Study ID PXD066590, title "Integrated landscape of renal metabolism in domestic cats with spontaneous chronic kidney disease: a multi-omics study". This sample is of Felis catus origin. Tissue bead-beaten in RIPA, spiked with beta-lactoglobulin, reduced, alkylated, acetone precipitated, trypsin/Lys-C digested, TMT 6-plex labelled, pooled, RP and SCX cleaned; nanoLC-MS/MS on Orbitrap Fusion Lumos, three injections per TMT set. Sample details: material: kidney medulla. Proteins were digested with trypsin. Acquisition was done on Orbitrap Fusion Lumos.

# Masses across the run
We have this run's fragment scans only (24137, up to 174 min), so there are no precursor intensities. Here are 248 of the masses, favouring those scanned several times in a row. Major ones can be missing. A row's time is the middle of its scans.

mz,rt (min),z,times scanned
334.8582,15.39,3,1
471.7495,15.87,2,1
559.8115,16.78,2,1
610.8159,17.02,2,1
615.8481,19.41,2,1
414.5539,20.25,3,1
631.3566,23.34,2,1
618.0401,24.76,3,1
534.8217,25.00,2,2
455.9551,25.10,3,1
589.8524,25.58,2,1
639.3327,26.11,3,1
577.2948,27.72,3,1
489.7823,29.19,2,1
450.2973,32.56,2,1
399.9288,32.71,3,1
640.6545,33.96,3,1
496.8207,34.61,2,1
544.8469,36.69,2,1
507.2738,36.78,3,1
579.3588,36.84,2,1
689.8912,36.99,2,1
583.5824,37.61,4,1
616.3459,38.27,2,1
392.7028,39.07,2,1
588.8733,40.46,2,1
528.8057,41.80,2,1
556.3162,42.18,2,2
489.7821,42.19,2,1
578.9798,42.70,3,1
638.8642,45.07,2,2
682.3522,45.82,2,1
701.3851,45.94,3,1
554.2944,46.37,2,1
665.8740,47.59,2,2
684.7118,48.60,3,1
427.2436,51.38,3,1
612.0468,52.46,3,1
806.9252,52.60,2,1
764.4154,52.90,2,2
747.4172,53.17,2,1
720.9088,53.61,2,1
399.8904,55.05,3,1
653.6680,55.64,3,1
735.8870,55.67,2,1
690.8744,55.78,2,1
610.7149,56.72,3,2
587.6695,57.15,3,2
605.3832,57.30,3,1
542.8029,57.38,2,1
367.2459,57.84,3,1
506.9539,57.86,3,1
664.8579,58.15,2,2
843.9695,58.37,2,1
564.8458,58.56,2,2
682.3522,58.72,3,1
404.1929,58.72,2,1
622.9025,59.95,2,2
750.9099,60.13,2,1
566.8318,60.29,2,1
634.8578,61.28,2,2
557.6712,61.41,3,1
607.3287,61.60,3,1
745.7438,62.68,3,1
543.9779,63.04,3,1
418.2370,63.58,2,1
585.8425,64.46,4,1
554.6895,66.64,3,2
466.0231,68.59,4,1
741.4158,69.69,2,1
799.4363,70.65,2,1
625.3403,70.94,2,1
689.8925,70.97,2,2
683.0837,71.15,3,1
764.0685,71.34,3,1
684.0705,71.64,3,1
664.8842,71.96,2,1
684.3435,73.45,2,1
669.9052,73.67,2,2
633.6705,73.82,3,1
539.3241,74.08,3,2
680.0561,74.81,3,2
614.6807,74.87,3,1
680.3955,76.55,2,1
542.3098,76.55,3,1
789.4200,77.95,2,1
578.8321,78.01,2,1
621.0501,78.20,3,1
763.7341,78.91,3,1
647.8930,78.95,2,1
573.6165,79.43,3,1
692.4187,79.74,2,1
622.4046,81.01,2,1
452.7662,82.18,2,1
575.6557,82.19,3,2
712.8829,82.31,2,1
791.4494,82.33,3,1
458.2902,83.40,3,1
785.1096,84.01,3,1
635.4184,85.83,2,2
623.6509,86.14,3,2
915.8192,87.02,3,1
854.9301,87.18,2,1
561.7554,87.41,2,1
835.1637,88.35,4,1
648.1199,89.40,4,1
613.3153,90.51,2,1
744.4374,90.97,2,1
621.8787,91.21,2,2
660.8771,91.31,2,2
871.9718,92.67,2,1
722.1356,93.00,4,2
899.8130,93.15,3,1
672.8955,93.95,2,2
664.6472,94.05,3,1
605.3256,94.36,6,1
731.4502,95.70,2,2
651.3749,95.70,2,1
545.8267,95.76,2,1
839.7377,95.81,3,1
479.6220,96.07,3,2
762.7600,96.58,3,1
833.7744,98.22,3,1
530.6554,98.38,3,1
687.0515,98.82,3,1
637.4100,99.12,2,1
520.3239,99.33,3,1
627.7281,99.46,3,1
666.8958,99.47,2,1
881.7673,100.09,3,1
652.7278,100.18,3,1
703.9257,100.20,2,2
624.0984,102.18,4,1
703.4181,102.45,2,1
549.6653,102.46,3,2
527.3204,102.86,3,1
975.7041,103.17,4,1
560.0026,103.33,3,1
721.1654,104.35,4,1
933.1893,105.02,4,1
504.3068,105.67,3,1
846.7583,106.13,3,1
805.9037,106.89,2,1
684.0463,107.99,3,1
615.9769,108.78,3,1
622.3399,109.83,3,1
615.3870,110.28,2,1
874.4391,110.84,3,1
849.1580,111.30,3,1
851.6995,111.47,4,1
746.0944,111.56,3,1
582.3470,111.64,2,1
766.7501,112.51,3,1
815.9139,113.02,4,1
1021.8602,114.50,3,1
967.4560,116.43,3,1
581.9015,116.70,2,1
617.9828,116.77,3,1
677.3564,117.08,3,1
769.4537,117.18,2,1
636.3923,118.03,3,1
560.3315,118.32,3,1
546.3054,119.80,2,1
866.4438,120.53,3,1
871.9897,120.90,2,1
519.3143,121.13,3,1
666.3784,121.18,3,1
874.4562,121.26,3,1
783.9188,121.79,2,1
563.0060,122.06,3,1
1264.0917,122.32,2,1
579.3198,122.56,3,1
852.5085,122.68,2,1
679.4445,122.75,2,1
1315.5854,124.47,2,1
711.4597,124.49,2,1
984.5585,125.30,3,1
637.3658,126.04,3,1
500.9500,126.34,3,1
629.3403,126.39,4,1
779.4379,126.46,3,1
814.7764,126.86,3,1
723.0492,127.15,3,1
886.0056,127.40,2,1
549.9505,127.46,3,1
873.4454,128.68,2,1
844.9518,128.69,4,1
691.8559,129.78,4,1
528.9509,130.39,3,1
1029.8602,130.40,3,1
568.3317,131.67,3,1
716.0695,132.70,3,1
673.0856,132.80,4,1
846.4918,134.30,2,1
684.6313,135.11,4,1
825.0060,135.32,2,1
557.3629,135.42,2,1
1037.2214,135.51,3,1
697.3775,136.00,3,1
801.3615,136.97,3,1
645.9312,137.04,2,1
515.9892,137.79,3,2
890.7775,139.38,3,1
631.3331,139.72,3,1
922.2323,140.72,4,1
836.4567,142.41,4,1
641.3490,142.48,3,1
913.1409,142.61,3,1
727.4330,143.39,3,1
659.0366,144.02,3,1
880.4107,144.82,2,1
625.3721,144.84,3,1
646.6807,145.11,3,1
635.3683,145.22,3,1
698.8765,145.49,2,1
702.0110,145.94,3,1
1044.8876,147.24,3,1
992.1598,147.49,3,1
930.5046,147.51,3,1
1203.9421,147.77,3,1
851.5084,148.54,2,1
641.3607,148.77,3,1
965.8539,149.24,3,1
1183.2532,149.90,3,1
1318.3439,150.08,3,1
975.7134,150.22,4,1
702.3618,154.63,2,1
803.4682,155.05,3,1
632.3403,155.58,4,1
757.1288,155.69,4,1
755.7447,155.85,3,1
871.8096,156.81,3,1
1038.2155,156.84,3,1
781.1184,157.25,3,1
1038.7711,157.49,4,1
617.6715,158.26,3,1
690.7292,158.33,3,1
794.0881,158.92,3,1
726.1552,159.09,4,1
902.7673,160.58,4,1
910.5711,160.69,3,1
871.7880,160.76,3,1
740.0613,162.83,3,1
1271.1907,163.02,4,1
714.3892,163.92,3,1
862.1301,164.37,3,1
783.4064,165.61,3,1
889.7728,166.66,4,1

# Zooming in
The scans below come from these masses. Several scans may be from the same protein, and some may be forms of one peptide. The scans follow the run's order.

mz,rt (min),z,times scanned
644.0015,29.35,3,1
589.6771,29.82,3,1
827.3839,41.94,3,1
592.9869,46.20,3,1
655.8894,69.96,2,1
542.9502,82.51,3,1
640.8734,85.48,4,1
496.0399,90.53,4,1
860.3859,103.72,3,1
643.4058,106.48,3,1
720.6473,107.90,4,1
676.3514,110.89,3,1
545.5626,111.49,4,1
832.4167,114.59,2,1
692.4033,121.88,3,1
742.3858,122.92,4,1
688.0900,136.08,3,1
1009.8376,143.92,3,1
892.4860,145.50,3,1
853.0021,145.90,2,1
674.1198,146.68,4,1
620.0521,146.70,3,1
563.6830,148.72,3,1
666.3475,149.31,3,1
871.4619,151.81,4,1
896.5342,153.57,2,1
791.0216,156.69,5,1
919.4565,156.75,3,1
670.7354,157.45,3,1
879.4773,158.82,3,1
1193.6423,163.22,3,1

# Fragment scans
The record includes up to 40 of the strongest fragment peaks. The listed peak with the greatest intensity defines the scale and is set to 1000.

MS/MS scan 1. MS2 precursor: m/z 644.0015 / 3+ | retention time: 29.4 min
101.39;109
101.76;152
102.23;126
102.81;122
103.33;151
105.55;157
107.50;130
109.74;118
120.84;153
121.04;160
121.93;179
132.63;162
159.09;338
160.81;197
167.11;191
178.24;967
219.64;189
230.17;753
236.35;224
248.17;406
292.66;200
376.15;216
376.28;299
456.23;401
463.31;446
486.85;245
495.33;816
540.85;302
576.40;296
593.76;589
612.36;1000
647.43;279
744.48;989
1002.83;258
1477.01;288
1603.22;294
Top candidate: K[TMT6plex]HWDDC[Carbamidomethyl]DPALSK[TMT6plex] (0.70) or [TMT6plex]-KHWDDC[Carbamidomethyl]DPALSK[TMT6plex] (0.25)
Positional isomers that this scan does not fully resolve.
Fragment matches for the leading candidate: immonium W 159.09; cleaved tag 230.17; b2^2+ 248.17; y1 376.28; b5^2+ 456.23; y2 463.31; b2 495.33; y3 576.40; b7^2+ 593.76; y4 647.43; y5 744.48

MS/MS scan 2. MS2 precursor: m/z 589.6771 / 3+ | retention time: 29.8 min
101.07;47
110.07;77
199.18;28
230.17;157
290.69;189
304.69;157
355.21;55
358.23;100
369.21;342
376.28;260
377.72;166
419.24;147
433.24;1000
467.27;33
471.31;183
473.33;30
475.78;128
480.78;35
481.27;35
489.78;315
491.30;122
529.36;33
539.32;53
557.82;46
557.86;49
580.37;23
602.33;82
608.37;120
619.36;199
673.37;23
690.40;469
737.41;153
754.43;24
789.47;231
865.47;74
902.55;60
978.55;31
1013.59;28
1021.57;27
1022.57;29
Top candidate: [TMT6plex]-QLHEQLVAQDK[TMT6plex] (0.99)
Fragment matches: immonium Q 101.07; immonium H 110.07; cleaved tag 230.17; b3^2+ 304.69; b1 358.23; b4^2+ 369.21; y1 376.28; b5^2+ 433.24; b2 471.31; b6-H2O^2+ 480.78; b6-NH3^2+ 481.27; b6^2+ 489.78; y2 491.30; b7^2+ 539.32; a3 580.37; y3-NH3 602.33; b3 608.37; y3 619.36; y4-NH3 673.37; y4 690.40; b4 737.41; y5 789.47; b5 865.47; y6 902.55; b6 978.55; y7-NH3 1013.59

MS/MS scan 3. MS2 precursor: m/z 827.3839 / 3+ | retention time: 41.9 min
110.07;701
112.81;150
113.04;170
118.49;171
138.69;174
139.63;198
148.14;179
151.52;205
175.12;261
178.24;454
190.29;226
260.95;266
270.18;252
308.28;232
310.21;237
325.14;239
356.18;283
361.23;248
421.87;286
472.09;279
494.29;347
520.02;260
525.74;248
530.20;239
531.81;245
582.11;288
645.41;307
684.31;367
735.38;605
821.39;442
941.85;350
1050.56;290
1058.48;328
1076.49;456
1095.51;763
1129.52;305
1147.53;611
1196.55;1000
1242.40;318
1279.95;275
Top candidate: [TMT6plex]-TYFSC[Carbamidomethyl]TSAHTSTGDGTAMVTR (0.90)
Fragment matches: immonium H 110.07; y1 175.12; b2 494.29; b10-H2O^2+ 684.31; y7 735.38; prec-H2O^3+ 821.39; b7-H2O 1058.48; b7 1076.49; y11 1095.51; b8-H2O 1129.52; b8 1147.53; y12 1196.55

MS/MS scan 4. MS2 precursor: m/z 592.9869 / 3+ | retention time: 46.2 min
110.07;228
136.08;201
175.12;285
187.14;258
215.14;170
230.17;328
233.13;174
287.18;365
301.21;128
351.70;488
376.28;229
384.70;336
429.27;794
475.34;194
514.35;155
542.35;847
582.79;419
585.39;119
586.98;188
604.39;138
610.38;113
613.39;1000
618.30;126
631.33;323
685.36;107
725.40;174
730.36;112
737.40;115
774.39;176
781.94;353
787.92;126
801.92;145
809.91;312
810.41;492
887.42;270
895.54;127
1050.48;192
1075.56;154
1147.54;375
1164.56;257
Top candidate: [TMT6plex]-AQLAPYSDELRER (0.99)
Fragment matches: immonium Y 136.08; y1 175.12; cleaved tag 230.17; y4^2+ 287.18; b1 301.21; y5^2+ 351.70; b2 429.27; a3 514.35; b3 542.35; y9^2+ 582.79; a4 585.39; prec-H2O^3+ 586.98; b4 613.39; y10^2+ 618.30; y5-NH3 685.36; y12-NH3^2+ 730.36; b11^2+ 737.40; b12^2+ 801.92; y7-NH3 887.42; y8-NH3 1050.48; b8 1075.56; y9-NH3 1147.54; y9 1164.56

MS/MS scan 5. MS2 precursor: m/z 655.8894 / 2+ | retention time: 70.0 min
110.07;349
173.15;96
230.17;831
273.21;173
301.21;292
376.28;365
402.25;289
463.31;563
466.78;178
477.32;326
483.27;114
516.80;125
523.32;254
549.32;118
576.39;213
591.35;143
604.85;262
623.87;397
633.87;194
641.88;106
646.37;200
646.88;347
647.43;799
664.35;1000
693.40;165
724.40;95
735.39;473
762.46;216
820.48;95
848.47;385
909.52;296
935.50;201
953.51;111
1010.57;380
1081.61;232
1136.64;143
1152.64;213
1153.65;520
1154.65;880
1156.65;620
Top candidate: [TMT6plex]-ATFDAISK[TMT6plex] (0.99)
Fragment matches: cleaved tag 230.17; a1 273.21; b1 301.21; y1 376.28; b2 402.25; y2 463.31; b3 549.32; y3 576.39; y4 647.43; b4 664.35; b5 735.39; y5 762.46; a6 820.48; b6 848.47; y6 909.52; b7 935.50; y7 1010.57

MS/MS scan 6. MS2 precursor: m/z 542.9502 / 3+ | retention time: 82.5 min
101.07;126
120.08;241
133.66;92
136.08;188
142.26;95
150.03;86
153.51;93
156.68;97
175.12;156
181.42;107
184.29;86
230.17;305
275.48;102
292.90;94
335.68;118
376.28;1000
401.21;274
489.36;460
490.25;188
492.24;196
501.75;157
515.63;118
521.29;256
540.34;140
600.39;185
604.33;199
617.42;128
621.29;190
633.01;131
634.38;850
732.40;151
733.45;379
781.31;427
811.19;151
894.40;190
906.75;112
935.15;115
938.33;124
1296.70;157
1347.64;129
Top candidate: [TMT6plex]-YGALVIC[Carbamidomethyl]ETSER (0.99)
Fragment matches: immonium Y 136.08; y1 175.12; cleaved tag 230.17; y4 492.24; b3 521.29; y5 621.29; b4 634.38; b5 733.45; y6 781.31; y7 894.40

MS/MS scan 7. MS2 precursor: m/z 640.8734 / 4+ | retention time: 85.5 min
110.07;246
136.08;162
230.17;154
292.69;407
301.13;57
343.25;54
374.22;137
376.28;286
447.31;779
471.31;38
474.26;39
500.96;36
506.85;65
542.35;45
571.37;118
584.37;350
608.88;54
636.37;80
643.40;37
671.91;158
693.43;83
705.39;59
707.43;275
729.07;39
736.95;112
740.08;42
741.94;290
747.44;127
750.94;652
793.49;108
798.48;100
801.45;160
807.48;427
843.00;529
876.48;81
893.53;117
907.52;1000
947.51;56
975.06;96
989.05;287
Top candidate: [TMT6plex]-LQALK[TMT6plex]ESGGASLAEYHAK[TMT6plex] (0.99)
Fragment matches: immonium H 110.07; immonium Y 136.08; cleaved tag 230.17; y3^2+ 292.69; int. YH 301.13; b1 343.25; y4^2+ 374.22; y1 376.28; y2 447.31; b2 471.31; y6^2+ 474.26; b5^2+ 506.85; b3 542.35; b6^2+ 571.37; y3 584.37; prec-H2O^4+ 636.37; b8^2+ 643.40; b9^2+ 671.91; b16^3+ 705.39; b10^2+ 707.43; b17^3+ 729.07; y17^3+ 740.08; b11-H2O^2+ 741.94; y4 747.44; b11^2+ 750.94; b12-H2O^2+ 798.48; b12^2+ 807.48; b13^2+ 843.00; y5 876.48; b14^2+ 907.52; y6 947.51; b15^2+ 989.05

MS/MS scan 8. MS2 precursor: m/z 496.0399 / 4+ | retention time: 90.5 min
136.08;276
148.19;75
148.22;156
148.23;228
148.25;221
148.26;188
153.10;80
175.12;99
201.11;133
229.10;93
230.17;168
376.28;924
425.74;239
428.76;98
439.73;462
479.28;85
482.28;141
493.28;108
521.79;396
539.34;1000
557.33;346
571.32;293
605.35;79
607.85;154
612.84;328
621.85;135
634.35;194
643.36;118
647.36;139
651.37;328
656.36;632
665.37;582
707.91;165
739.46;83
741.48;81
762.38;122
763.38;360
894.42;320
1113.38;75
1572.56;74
Top candidate: [TMT6plex]-ELIRDEGVTSLYK[TMT6plex] (0.99)
Fragment matches: immonium Y 136.08; cleaved tag 230.17; y1 376.28; b5^2+ 428.76; b6^2+ 493.28; b7^2+ 521.79; y2 539.34; b8^2+ 571.32; b9-H2O^2+ 612.84; b9^2+ 621.85; b10-H2O^2+ 656.36; b10^2+ 665.37; y4 739.46; b4 741.48

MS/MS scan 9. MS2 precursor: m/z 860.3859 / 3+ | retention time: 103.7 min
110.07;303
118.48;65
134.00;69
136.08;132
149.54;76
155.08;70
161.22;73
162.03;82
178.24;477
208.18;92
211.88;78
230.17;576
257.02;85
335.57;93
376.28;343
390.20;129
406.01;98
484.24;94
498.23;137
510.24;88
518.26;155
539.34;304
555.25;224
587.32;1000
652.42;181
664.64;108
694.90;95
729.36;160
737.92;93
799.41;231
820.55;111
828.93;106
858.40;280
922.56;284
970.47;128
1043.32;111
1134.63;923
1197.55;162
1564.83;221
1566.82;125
Top candidate: [TMT6plex]-C[Carbamidomethyl]QPNEHNC[Carbamidomethyl]LGTEMC[Carbamidomethyl]ILMSR (0.90)
Fragment matches: immonium H 110.07; cleaved tag 230.17; b1 390.20; b6^2+ 498.23; b2 518.26; b7^2+ 555.25; a3 587.32; b4 729.36; b5 858.40; y10 1197.55

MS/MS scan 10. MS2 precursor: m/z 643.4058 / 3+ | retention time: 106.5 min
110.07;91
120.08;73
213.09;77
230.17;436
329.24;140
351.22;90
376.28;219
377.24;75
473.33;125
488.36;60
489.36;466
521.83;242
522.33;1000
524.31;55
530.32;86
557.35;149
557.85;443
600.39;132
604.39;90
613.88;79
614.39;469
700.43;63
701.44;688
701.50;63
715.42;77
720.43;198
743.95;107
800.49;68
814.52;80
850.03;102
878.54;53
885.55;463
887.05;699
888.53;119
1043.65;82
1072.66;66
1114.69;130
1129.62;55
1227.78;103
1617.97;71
Top candidate: [TMT6plex]-VLK[TMT6plex]EDALPDLK[TMT6plex] (0.99)
Fragment matches: int. PD 213.09; cleaved tag 230.17; b1 329.24; y4^2+ 351.22; y1 376.28; y2 489.36; b5^2+ 522.33; b6^2+ 557.85; int. LK[TMT6plex]E 600.39; y3 604.39; b7^2+ 614.39; y4 701.44; int. LK[TMT6plex]ED 715.42; b9^2+ 720.43; y9^2+ 743.95; y10^2+ 800.49; y5 814.52; b5 1043.65; b6 1114.69; b7 1227.78

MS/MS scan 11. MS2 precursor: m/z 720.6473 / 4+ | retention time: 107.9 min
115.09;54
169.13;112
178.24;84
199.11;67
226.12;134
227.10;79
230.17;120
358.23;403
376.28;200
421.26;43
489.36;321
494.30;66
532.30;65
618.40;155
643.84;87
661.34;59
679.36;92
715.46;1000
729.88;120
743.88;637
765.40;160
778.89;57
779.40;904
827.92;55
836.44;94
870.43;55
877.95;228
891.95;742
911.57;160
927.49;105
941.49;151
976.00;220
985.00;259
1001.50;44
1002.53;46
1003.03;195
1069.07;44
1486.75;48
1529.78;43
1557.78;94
Top candidate: [TMT6plex]-SQTDRPPFQAEAPQVSPVPELK[TMT6plex] (0.99)
Fragment matches: int. PE-CO 199.11; int. PQ 226.12; int. PE 227.10; cleaved tag 230.17; y4^2+ 358.23; y1 376.28; y2 489.36; y3 618.40; b9^2+ 643.84; b4 661.34; b10^2+ 679.36; y4 715.46; b11^2+ 743.88; b12^2+ 779.40; b13^2+ 827.92; b14^2+ 891.95; y6 911.57; b15^2+ 941.49; b16-H2O^2+ 976.00; b16^2+ 985.00; b11 1486.75; b12 1557.78

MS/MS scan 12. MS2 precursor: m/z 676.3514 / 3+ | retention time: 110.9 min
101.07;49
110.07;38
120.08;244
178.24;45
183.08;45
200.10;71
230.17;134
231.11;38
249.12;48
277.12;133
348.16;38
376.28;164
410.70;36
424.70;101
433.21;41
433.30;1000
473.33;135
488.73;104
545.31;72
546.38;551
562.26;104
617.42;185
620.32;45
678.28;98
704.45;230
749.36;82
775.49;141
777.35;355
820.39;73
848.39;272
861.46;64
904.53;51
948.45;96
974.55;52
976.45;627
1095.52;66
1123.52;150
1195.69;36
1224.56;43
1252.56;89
Top candidate: DGGREYVAQFEASALGK[TMT6plex] (0.99)
Fragment matches: immonium Q 101.07; immonium F 120.08; int. AQ 200.10; cleaved tag 230.17; int. FE-CO 249.12; int. FE 277.12; int. FEA 348.16; y1 376.28; b8^2+ 424.70; y2 433.30; b9^2+ 488.73; y3 546.38; b10^2+ 562.26; y4 617.42; b6 678.28; y5 704.45; a7 749.36; y6 775.49; b7 777.35; a8 820.39; b8 848.39; y7 904.53; a9 948.45; b9 976.45; a10 1095.52; b10 1123.52; a11 1224.56; b11 1252.56

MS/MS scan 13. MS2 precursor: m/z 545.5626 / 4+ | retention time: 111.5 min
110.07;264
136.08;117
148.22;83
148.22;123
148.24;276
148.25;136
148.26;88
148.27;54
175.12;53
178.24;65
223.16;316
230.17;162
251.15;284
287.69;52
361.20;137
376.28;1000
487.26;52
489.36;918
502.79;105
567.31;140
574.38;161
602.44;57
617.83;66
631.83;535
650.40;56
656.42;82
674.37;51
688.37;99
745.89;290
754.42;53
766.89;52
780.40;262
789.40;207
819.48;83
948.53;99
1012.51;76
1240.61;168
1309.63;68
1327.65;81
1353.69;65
Top candidate: HLQLAIRGDEELDSLIK[TMT6plex] (0.99)
Fragment matches: immonium H 110.07; a2 223.16; cleaved tag 230.17; b2 251.15; b3-H2O 361.20; y1 376.28; y2 489.36; b9^2+ 502.79; b10^2+ 567.31; y3 602.44; b11^2+ 631.83; y10^2+ 674.37; b12^2+ 688.37; b13^2+ 745.89; b14-H2O^2+ 780.40; b14^2+ 789.40

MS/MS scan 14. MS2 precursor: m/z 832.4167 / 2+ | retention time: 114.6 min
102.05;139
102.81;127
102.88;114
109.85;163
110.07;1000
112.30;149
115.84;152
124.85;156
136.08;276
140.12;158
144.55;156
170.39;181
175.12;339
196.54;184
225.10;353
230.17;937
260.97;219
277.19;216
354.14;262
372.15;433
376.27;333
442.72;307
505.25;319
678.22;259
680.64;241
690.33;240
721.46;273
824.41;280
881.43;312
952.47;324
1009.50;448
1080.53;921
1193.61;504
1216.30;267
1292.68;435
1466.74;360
Top candidate: [TMT6plex]-GFGFGQ[Deamidated]GAGALVHSE (0.95)
Fragment matches: immonium E 102.05; immonium H 110.07; int. HS 225.10; cleaved tag 230.17; y3-H2O 354.14; y3 372.15; b6 824.41; b7 881.43; b8 952.47; b9 1009.50; b10 1080.53; b11 1193.61; b12 1292.68

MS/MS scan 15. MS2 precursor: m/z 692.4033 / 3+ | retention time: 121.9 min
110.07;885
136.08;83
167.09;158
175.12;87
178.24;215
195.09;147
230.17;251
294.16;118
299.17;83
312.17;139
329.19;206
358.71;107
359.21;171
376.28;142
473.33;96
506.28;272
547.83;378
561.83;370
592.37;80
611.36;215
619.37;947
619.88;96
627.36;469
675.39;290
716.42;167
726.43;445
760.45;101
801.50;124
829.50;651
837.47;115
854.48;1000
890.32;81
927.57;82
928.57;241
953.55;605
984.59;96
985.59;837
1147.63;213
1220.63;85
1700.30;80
Top candidate: [TMT6plex]-EFLPLVGHVQVAQVPGR (0.99)
Fragment matches: immonium H 110.07; int. GH-CO 167.09; y1 175.12; int. GH 195.09; cleaved tag 230.17; int. VGH 294.16; int. QVA 299.17; y3-NH3 312.17; y3 329.19; b1 359.21; b2 506.28; b8^2+ 561.83; b9^2+ 611.36; b3 619.37; y6 627.36; b10^2+ 675.39; b4 716.42; y7 726.43; b12^2+ 760.45; a5 801.50; b5 829.50; y8 854.48; b6 928.57; y9 953.55; b7 985.59; y11 1147.63

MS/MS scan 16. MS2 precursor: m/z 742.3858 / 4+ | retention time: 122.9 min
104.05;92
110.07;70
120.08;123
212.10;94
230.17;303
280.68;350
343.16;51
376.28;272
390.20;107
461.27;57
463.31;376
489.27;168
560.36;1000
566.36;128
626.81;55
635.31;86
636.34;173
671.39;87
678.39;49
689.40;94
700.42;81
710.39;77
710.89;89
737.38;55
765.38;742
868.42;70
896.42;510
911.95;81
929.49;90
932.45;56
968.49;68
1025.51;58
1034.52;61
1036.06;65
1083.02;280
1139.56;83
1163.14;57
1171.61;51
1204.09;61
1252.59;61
Top candidate: [TMT6plex]-C[Carbamidomethyl]VFEMPNENDK[TMT6plex]LNDLEPSK[TMT6plex] (0.99)
Fragment matches: immonium M 104.05; immonium F 120.08; int. PN 212.10; cleaved tag 230.17; y3^2+ 280.68; int. LND 343.16; y1 376.28; b1 390.20; a2 461.27; y2 463.31; b2 489.27; y3 560.36; b3 636.34; y4-H2O 671.39; y4 689.40; int. NDK[TMT6plex]L 700.42; a4 737.38; b4 765.38; a5 868.42; b5 896.42; b11^2+ 911.95; b12^2+ 968.49; b13^2+ 1025.51; y14^2+ 1036.06; b14^2+ 1083.02; b15^2+ 1139.56; b16^2+ 1204.09

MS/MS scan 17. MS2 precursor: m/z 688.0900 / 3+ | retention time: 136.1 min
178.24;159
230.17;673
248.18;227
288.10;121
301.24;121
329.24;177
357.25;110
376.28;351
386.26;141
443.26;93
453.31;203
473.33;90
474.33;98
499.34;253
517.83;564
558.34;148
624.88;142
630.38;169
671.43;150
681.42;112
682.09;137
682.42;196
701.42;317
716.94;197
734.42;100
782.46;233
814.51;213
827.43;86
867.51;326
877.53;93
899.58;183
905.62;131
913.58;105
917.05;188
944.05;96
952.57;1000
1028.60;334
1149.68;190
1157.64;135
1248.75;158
Top candidate: [TMT6plex]-VGLMAIVDEATK[TMT6plex]K[TMT6plex] (0.99)
Fragment matches: cleaved tag 230.17; a1 301.24; b1 329.24; y1 376.28; b2 386.26; y4^2+ 453.31; b3 499.34; y5^2+ 517.83; y7^2+ 624.88; b4 630.38; y8^2+ 681.42; prec-H2O^3+ 682.09; prec-NH3^3+ 682.42; b5 701.42; y9^2+ 716.94; y10^2+ 782.46; b6 814.51; y12^2+ 867.51; y4 905.62; b7 913.58; b8 1028.60; y6 1149.68; b9 1157.64; y7 1248.75

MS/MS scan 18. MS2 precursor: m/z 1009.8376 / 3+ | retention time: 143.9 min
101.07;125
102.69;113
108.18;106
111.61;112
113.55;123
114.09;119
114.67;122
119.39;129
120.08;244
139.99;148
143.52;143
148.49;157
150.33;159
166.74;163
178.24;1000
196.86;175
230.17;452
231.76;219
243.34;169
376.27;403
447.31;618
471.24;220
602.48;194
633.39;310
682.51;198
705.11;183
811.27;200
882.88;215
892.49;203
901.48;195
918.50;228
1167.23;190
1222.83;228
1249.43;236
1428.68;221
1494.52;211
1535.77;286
Top candidate: no peptide assigned

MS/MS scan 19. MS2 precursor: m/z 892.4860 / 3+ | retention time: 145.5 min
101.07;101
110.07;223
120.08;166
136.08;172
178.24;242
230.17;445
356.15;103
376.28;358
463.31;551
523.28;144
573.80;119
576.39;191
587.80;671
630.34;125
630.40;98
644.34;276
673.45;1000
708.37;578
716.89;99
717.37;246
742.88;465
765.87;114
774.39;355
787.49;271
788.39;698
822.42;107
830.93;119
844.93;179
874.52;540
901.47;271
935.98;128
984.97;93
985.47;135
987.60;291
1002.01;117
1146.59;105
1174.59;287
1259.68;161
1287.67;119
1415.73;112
Top candidate: [TMT6plex]-RESDLSQEIQC[Carbamidomethyl]IISNPLSK[TMT6plex] (0.99)
Fragment matches: immonium Q 101.07; cleaved tag 230.17; y1 376.28; y2 463.31; b7^2+ 523.28; y3 576.39; b8^2+ 587.80; b9^2+ 644.34; y4 673.45; b10^2+ 708.37; b4 717.37; y5 787.49; b11^2+ 788.39; b12^2+ 844.93; y6 874.52; b13^2+ 901.47; b14-H2O^2+ 935.98; y7 987.60; b15^2+ 1002.01; a8 1146.59; b8 1174.59; a9 1259.68; b9 1287.67; b10 1415.73

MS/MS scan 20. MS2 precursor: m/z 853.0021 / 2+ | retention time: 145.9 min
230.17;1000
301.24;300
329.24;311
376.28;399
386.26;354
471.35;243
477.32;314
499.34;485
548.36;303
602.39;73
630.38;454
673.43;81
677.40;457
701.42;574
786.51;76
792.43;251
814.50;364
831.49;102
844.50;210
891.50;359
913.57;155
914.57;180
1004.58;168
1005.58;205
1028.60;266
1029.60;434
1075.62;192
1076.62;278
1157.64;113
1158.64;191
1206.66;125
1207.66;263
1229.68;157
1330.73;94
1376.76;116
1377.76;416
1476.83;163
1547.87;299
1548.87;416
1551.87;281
Relative to scan 17, the neutral mass is about 357.26 Da lighter. The peaks in common include scan 17's b3, b4, b5, b6, b7, b8, b9 and y1. Shifted by that mass: that scan's y4 to 548.36 (y3 here), y6 to 792.43 (y5 here), y7 to 891.50 (y6 here).
Top candidate: [TMT6plex]-VGLMAIVDEATK[TMT6plex] (0.99)
Fragment matches: cleaved tag 230.17; a1 301.24; b1 329.24; y1 376.28; b2 386.26; a3 471.35; y2 477.32; b3 499.34; y3 548.36; a4 602.39; b4 630.38; a5 673.43; y4 677.40; b5 701.42; a6 786.51; y5 792.43; b6 814.50; y6 891.50; b7 913.57; b7 isotope 914.57; y7 1004.58; y7 isotope 1005.58; b8 1028.60; y8 1075.62; b9 1157.64; y9 1206.66; y11 1376.76

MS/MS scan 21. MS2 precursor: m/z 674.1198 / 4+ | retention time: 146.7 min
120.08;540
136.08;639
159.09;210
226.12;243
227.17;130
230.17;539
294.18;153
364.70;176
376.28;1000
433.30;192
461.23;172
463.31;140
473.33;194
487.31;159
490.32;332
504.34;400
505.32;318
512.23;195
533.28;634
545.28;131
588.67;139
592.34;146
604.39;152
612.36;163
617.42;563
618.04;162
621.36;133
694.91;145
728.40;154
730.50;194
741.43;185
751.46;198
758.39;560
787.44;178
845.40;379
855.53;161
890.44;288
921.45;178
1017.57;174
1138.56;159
Top candidate: [TMT6plex]-STDPQYFLDTPQQAAAILQK[TMT6plex] (0.90)
Fragment matches: immonium F 120.08; immonium Y 136.08; int. PQ 226.12; int. IL 227.17; cleaved tag 230.17; y1 376.28; y2-NH3 487.31; y2 504.34; b3 533.28; y3 617.42; y4 730.50; b5 758.39; b6 921.45

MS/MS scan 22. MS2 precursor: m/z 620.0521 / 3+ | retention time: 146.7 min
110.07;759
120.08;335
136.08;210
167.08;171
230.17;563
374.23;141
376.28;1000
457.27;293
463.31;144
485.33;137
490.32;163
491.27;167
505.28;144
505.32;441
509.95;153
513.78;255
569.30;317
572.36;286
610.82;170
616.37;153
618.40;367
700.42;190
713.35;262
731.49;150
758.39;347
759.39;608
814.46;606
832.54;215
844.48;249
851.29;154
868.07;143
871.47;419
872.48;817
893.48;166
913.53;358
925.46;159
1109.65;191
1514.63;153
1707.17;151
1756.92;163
Top candidate: [TMT6plex]-AALSGANVLTLIEK[TMT6plex] (0.99)
Fragment matches: cleaved tag 230.17; y1 376.28; int. TLIE 457.27; b3 485.33; y2 505.32; b4 572.36; y3 618.40; b6 700.42; y4 731.49; b7 814.46; y5 832.54; b8 913.53; b10-H2O 1109.65

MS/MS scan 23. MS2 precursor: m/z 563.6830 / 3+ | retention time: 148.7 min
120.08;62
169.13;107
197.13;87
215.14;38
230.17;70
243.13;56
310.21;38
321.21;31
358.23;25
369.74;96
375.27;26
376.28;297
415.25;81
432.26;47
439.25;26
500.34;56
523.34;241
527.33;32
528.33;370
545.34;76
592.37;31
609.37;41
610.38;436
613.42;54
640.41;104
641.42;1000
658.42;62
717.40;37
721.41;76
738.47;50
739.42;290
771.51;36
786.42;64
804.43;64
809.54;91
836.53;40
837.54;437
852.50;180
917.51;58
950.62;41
Top candidate: [TMT6plex]-QGLLPVLESFK[TMT6plex] (0.99)
Fragment matches: immonium F 120.08; int. PV-CO 169.13; int. PV 197.13; int. LE-CO 215.14; cleaved tag 230.17; int. LE 243.13; int. LPV 310.21; b1 358.23; y1 376.28; b2 415.25; int. PVLE 439.25; a3 500.34; y2 523.34; b3 528.33; y3-H2O 592.37; y3 610.38; a4 613.42; b4 641.42; y4-H2O 721.41; b5 738.47; y4 739.42; a6 809.54; b6 837.54; y5 852.50; b7 950.62

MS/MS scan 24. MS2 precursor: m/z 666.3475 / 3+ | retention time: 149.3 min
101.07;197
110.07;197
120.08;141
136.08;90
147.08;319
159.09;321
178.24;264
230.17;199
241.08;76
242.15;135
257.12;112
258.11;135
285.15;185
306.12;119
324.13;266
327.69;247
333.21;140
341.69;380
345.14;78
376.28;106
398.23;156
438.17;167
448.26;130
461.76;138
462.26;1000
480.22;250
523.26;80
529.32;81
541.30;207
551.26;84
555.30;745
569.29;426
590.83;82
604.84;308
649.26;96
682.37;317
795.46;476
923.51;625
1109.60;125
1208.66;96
Top candidate: [TMT6plex]-SHDILQWVLQADSQQ (0.99)
Fragment matches: immonium Q 101.07; immonium H 110.07; y1 147.08; immonium W 159.09; cleaved tag 230.17; int. LQ 242.15; y2-H2O 257.12; y2-NH3 258.11; b3^2+ 285.15; b4^2+ 341.69; y3-NH3 345.14; b5^2+ 398.23; b6^2+ 462.26; b7^2+ 555.30; b3 569.29; b8^2+ 604.84; b4 682.37; b5 795.46; b6 923.51; b7 1109.60; b8 1208.66

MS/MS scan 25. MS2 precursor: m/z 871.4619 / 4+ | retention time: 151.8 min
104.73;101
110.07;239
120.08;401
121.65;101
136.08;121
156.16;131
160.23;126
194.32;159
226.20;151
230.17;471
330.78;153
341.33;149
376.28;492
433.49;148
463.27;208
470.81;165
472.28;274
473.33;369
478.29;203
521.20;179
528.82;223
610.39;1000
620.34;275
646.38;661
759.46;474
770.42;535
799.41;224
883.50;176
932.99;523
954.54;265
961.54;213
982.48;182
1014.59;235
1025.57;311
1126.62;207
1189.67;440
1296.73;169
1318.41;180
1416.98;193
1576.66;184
Top candidate: [TMT6plex]-TFPALTTLDLSDNPGLGEDGLTAALC[Carbamidomethyl]PHK[TMT6plex] (0.98)
Fragment matches: immonium H 110.07; immonium F 120.08; cleaved tag 230.17; y1 376.28; b2 478.29; y3 610.39; b4 646.38; b5 759.46; y4 770.42; y13^2+ 799.41; y5 883.50; y16^2+ 932.99; y6 954.54; y7 1025.57; y8 1126.62; b9 1189.67; y10 1296.73

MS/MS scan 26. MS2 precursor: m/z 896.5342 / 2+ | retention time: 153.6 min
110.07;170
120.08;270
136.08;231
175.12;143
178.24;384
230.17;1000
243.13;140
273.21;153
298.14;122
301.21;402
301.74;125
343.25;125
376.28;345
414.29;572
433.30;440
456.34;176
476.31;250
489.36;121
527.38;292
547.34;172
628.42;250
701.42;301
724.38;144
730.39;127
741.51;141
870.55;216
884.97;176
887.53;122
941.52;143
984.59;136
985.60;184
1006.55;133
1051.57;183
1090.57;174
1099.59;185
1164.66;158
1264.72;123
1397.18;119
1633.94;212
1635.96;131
Top candidate: [TMT6plex]-ALLTLENFIN[Deamidated]GK[TMT6plex] (0.85)
Fragment matches: immonium F 120.08; cleaved tag 230.17; int. LE 243.13; a1 273.21; b1 301.21; y1 376.28; b2 414.29; y2 433.30; b3 527.38; b4 628.42; b5 741.51; b6 870.55; prec-H2O^2+ 887.53; b7 984.59; y7 1051.57

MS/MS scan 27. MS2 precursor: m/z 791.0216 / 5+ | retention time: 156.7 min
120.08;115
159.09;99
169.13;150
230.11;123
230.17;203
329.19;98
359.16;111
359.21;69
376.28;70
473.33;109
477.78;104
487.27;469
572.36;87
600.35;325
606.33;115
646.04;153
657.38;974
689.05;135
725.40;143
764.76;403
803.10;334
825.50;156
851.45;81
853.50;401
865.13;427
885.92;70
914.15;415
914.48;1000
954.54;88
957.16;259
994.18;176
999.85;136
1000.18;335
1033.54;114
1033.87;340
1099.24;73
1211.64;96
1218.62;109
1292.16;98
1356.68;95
Top candidate: [TMT6plex]-EQIGPVTQEFWDNLEK[TMT6plex]ETEVLRQEMSK[TMT6plex] (0.99)
Fragment matches: immonium F 120.08; immonium W 159.09; int. TQ 230.11; cleaved tag 230.17; int. TQE 359.16; b1 359.21; y1 376.28; b2 487.27; a3 572.36; b3 600.35; y12^3+ 646.04; b4 657.38; y13^3+ 689.05; y10^2+ 725.40; y15^3+ 764.76; y16^3+ 803.10; a6 825.50; y5 851.45; b6 853.50; y17^3+ 865.13; y18^3+ 914.15; y18^3+ isotope 914.48; b7 954.54; y19^3+ 957.16; y20^3+ 999.85; y20^3+ isotope 1000.18; y21^3+ 1033.54; y21^3+ isotope 1033.87; b9 1211.64

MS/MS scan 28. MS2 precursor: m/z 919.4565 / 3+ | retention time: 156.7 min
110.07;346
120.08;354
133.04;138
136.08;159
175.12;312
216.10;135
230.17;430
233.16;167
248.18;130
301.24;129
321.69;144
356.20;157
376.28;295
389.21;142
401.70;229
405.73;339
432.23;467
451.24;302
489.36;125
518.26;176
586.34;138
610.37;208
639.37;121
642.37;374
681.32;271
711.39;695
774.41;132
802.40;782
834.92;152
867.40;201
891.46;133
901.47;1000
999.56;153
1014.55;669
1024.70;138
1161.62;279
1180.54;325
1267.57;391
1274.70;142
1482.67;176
Top candidate: [TMT6plex]-SDPLC[Carbamidomethyl]VLFLNTSGQQWYEVDR (0.99)
Fragment matches: immonium F 120.08; immonium C(cam) 133.04; immonium Y 136.08; y1 175.12; int. NT 216.10; cleaved tag 230.17; y3 389.21; b2 432.23; y4 518.26; b4 642.37; y5 681.32; a5 774.41; b5 802.40; y6 867.40; b6 901.47; b7 1014.55; b8 1161.62; y9 1180.54; y10 1267.57; b9 1274.70; y12 1482.67

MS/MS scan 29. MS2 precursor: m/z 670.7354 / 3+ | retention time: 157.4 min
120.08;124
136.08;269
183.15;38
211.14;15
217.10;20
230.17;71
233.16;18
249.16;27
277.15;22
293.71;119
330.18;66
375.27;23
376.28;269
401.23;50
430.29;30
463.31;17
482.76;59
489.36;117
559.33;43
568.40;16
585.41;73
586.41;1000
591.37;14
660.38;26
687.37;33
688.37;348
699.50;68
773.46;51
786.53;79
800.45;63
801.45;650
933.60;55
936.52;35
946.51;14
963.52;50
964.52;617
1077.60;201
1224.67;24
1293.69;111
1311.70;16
Top candidate: [TMT6plex]-SLEEIYLFSLPIK[TMT6plex] (0.99)
Fragment matches: immonium F 120.08; immonium Y 136.08; int. LP-CO 183.15; int. LP 211.14; cleaved tag 230.17; int. IY-CO 249.16; int. IY 277.15; y3^2+ 293.71; y1 376.28; b2 430.29; y2 489.36; b3 559.33; y3-H2O 568.40; y3 586.41; a4 660.38; b4 688.37; y4 699.50; a5 773.46; y5 786.53; b5 801.45; y6 933.60; a6 936.52; b6-H2O 946.51; b6 964.52; b7 1077.60; b8 1224.67; b9-H2O 1293.69; b9 1311.70

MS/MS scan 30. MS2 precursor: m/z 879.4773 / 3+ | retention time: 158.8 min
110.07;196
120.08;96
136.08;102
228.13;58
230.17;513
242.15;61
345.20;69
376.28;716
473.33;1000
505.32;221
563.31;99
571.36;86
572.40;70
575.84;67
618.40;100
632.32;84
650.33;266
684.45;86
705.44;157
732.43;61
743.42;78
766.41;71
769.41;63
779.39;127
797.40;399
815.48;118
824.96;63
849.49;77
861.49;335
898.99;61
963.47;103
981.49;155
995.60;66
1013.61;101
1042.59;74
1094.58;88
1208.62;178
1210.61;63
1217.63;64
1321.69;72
Top candidate: [TMT6plex]-DFASFPSINLQQMLNEVPK[TMT6plex] (0.99)
Fragment matches: immonium F 120.08; int. IN 228.13; cleaved tag 230.17; int. LQ 242.15; b1 345.20; y1 376.28; y2 473.33; b3 563.31; y3 572.40; b4-H2O 632.32; b4 650.33; a5 769.41; b5-H2O 779.39; b5 797.40; y5 815.48; b7-H2O 963.47; b7 981.49; y7-NH3 1042.59; b8 1094.58; b9 1208.62; b10 1321.69

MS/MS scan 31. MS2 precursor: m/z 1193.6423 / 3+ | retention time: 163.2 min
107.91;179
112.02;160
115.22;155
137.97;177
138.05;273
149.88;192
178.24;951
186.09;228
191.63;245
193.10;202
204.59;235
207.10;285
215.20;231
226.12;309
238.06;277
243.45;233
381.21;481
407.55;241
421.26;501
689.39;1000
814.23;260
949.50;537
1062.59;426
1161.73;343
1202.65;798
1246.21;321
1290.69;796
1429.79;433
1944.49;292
Top candidate: [TMT6plex]-MLSQPYLLDPSITLGQYVQPQGVSVVDFVR (0.60)
Fragment matches: int. GQ 186.09; int. QP 226.12; y3 421.26; b4 689.39; b6 949.50; b7 1062.59; y11 1202.65; b9 1290.69; y13 1429.79

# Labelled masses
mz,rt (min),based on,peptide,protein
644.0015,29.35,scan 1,K[TMT6plex]HWDDC[Carbamidomethyl]DPALSK[TMT6plex] (site uncertain),HRG
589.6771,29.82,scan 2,[TMT6plex]-QLHEQLVAQDK[TMT6plex],CPT2
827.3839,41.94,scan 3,[TMT6plex]-TYFSC[Carbamidomethyl]TSAHTSTGDGTAMVTR,SDHA
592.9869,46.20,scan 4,[TMT6plex]-AQLAPYSDELRER,APOA1
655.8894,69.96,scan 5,[TMT6plex]-ATFDAISK[TMT6plex],RPS2
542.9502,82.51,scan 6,[TMT6plex]-YGALVIC[Carbamidomethyl]ETSER,TSFM
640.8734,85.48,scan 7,[TMT6plex]-LQALK[TMT6plex]ESGGASLAEYHAK[TMT6plex],APOA1
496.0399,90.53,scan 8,[TMT6plex]-ELIRDEGVTSLYK[TMT6plex],SLC25A20
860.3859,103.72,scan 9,[TMT6plex]-C[Carbamidomethyl]QPNEHNC[Carbamidomethyl]LGTEMC[Carbamidomethyl]ILMSR,LRP1
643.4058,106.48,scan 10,[TMT6plex]-VLK[TMT6plex]EDALPDLK[TMT6plex],Ig-like domain-containing protein (A0ABI8AF47)
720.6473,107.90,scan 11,[TMT6plex]-SQTDRPPFQAEAPQVSPVPELK[TMT6plex],HRG
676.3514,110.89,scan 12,DGGREYVAQFEASALGK[TMT6plex],APOA1
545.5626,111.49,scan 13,HLQLAIRGDEELDSLIK[TMT6plex],H2AZ2
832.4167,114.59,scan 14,[TMT6plex]-GFGFGQ[Deamidated]GAGALVHSE,CSRP1
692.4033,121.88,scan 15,[TMT6plex]-EFLPLVGHVQVAQVPGR,HYI
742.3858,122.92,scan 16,[TMT6plex]-C[Carbamidomethyl]VFEMPNENDK[TMT6plex]LNDLEPSK[TMT6plex],VAPA
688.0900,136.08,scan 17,[TMT6plex]-VGLMAIVDEATK[TMT6plex]K[TMT6plex],APOA1
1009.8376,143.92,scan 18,unlabelled,-
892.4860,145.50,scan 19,[TMT6plex]-RESDLSQEIQC[Carbamidomethyl]IISNPLSK[TMT6plex],IGSF3
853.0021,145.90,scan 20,[TMT6plex]-VGLMAIVDEATK[TMT6plex],APOA1
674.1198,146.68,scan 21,[TMT6plex]-STDPQYFLDTPQQAAAILQK[TMT6plex],HYI
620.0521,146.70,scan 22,[TMT6plex]-AALSGANVLTLIEK[TMT6plex],LRP1
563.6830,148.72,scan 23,[TMT6plex]-QGLLPVLESFK[TMT6plex],APOA1
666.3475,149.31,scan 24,[TMT6plex]-SHDILQWVLQADSQQ,LRRC59
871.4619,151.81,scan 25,[TMT6plex]-TFPALTTLDLSDNPGLGEDGLTAALC[Carbamidomethyl]PHK[TMT6plex],CD14
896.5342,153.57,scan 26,[TMT6plex]-ALLTLENFIN[Deamidated]GK[TMT6plex],ALDH8A1
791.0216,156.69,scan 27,[TMT6plex]-EQIGPVTQEFWDNLEK[TMT6plex]ETEVLRQEMSK[TMT6plex],APOA1
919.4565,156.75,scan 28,[TMT6plex]-SDPLC[Carbamidomethyl]VLFLNTSGQQWYEVDR,CPNE3
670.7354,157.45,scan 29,[TMT6plex]-SLEEIYLFSLPIK[TMT6plex],RPS2
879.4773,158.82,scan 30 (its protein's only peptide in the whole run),[TMT6plex]-DFASFPSINLQQMLNEVPK[TMT6plex],POGLUT3 (rests on one peptide)
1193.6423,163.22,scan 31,[TMT6plex]-MLSQPYLLDPSITLGQYVQPQGVSVVDFVR (uncertain),"TSFM, if the peptide is right"

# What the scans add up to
- Scans 1 and 11: 2 peptides of Histidine-rich glycoprotein (HRG, A0ABI7ZG80). These scans cover residues 101-112 and 322-343 of its 571 residues.
- Scans 4, 7, 12, 17, 20, 23 and 27: 7 peptides of Apolipoprotein A-I (APOA1, A0ABI7YH13). These scans cover residues 97-113, 135-161, 234-246, 251-268 and 289-312 of its 316 residues.
- Scans 5 and 29: 2 peptides of Small ribosomal subunit protein uS5 (RPS2, A0ABI7WAC1). These scans cover residues 93-105 and 255-262 of its 309 residues.
- Scans 9 and 22: 2 peptides of EGF-like domain-containing protein (LRP1, A0ABI7YCZ1). These scans cover residues 72-90 and 2361-2374 of its 4634 residues.
- Scans 15 and 21: 2 peptides of Hydroxypyruvate isomerase (putative) (HYI, A0ABI8AF89). These scans cover residues 242-261 and 289-305 of its 363 residues.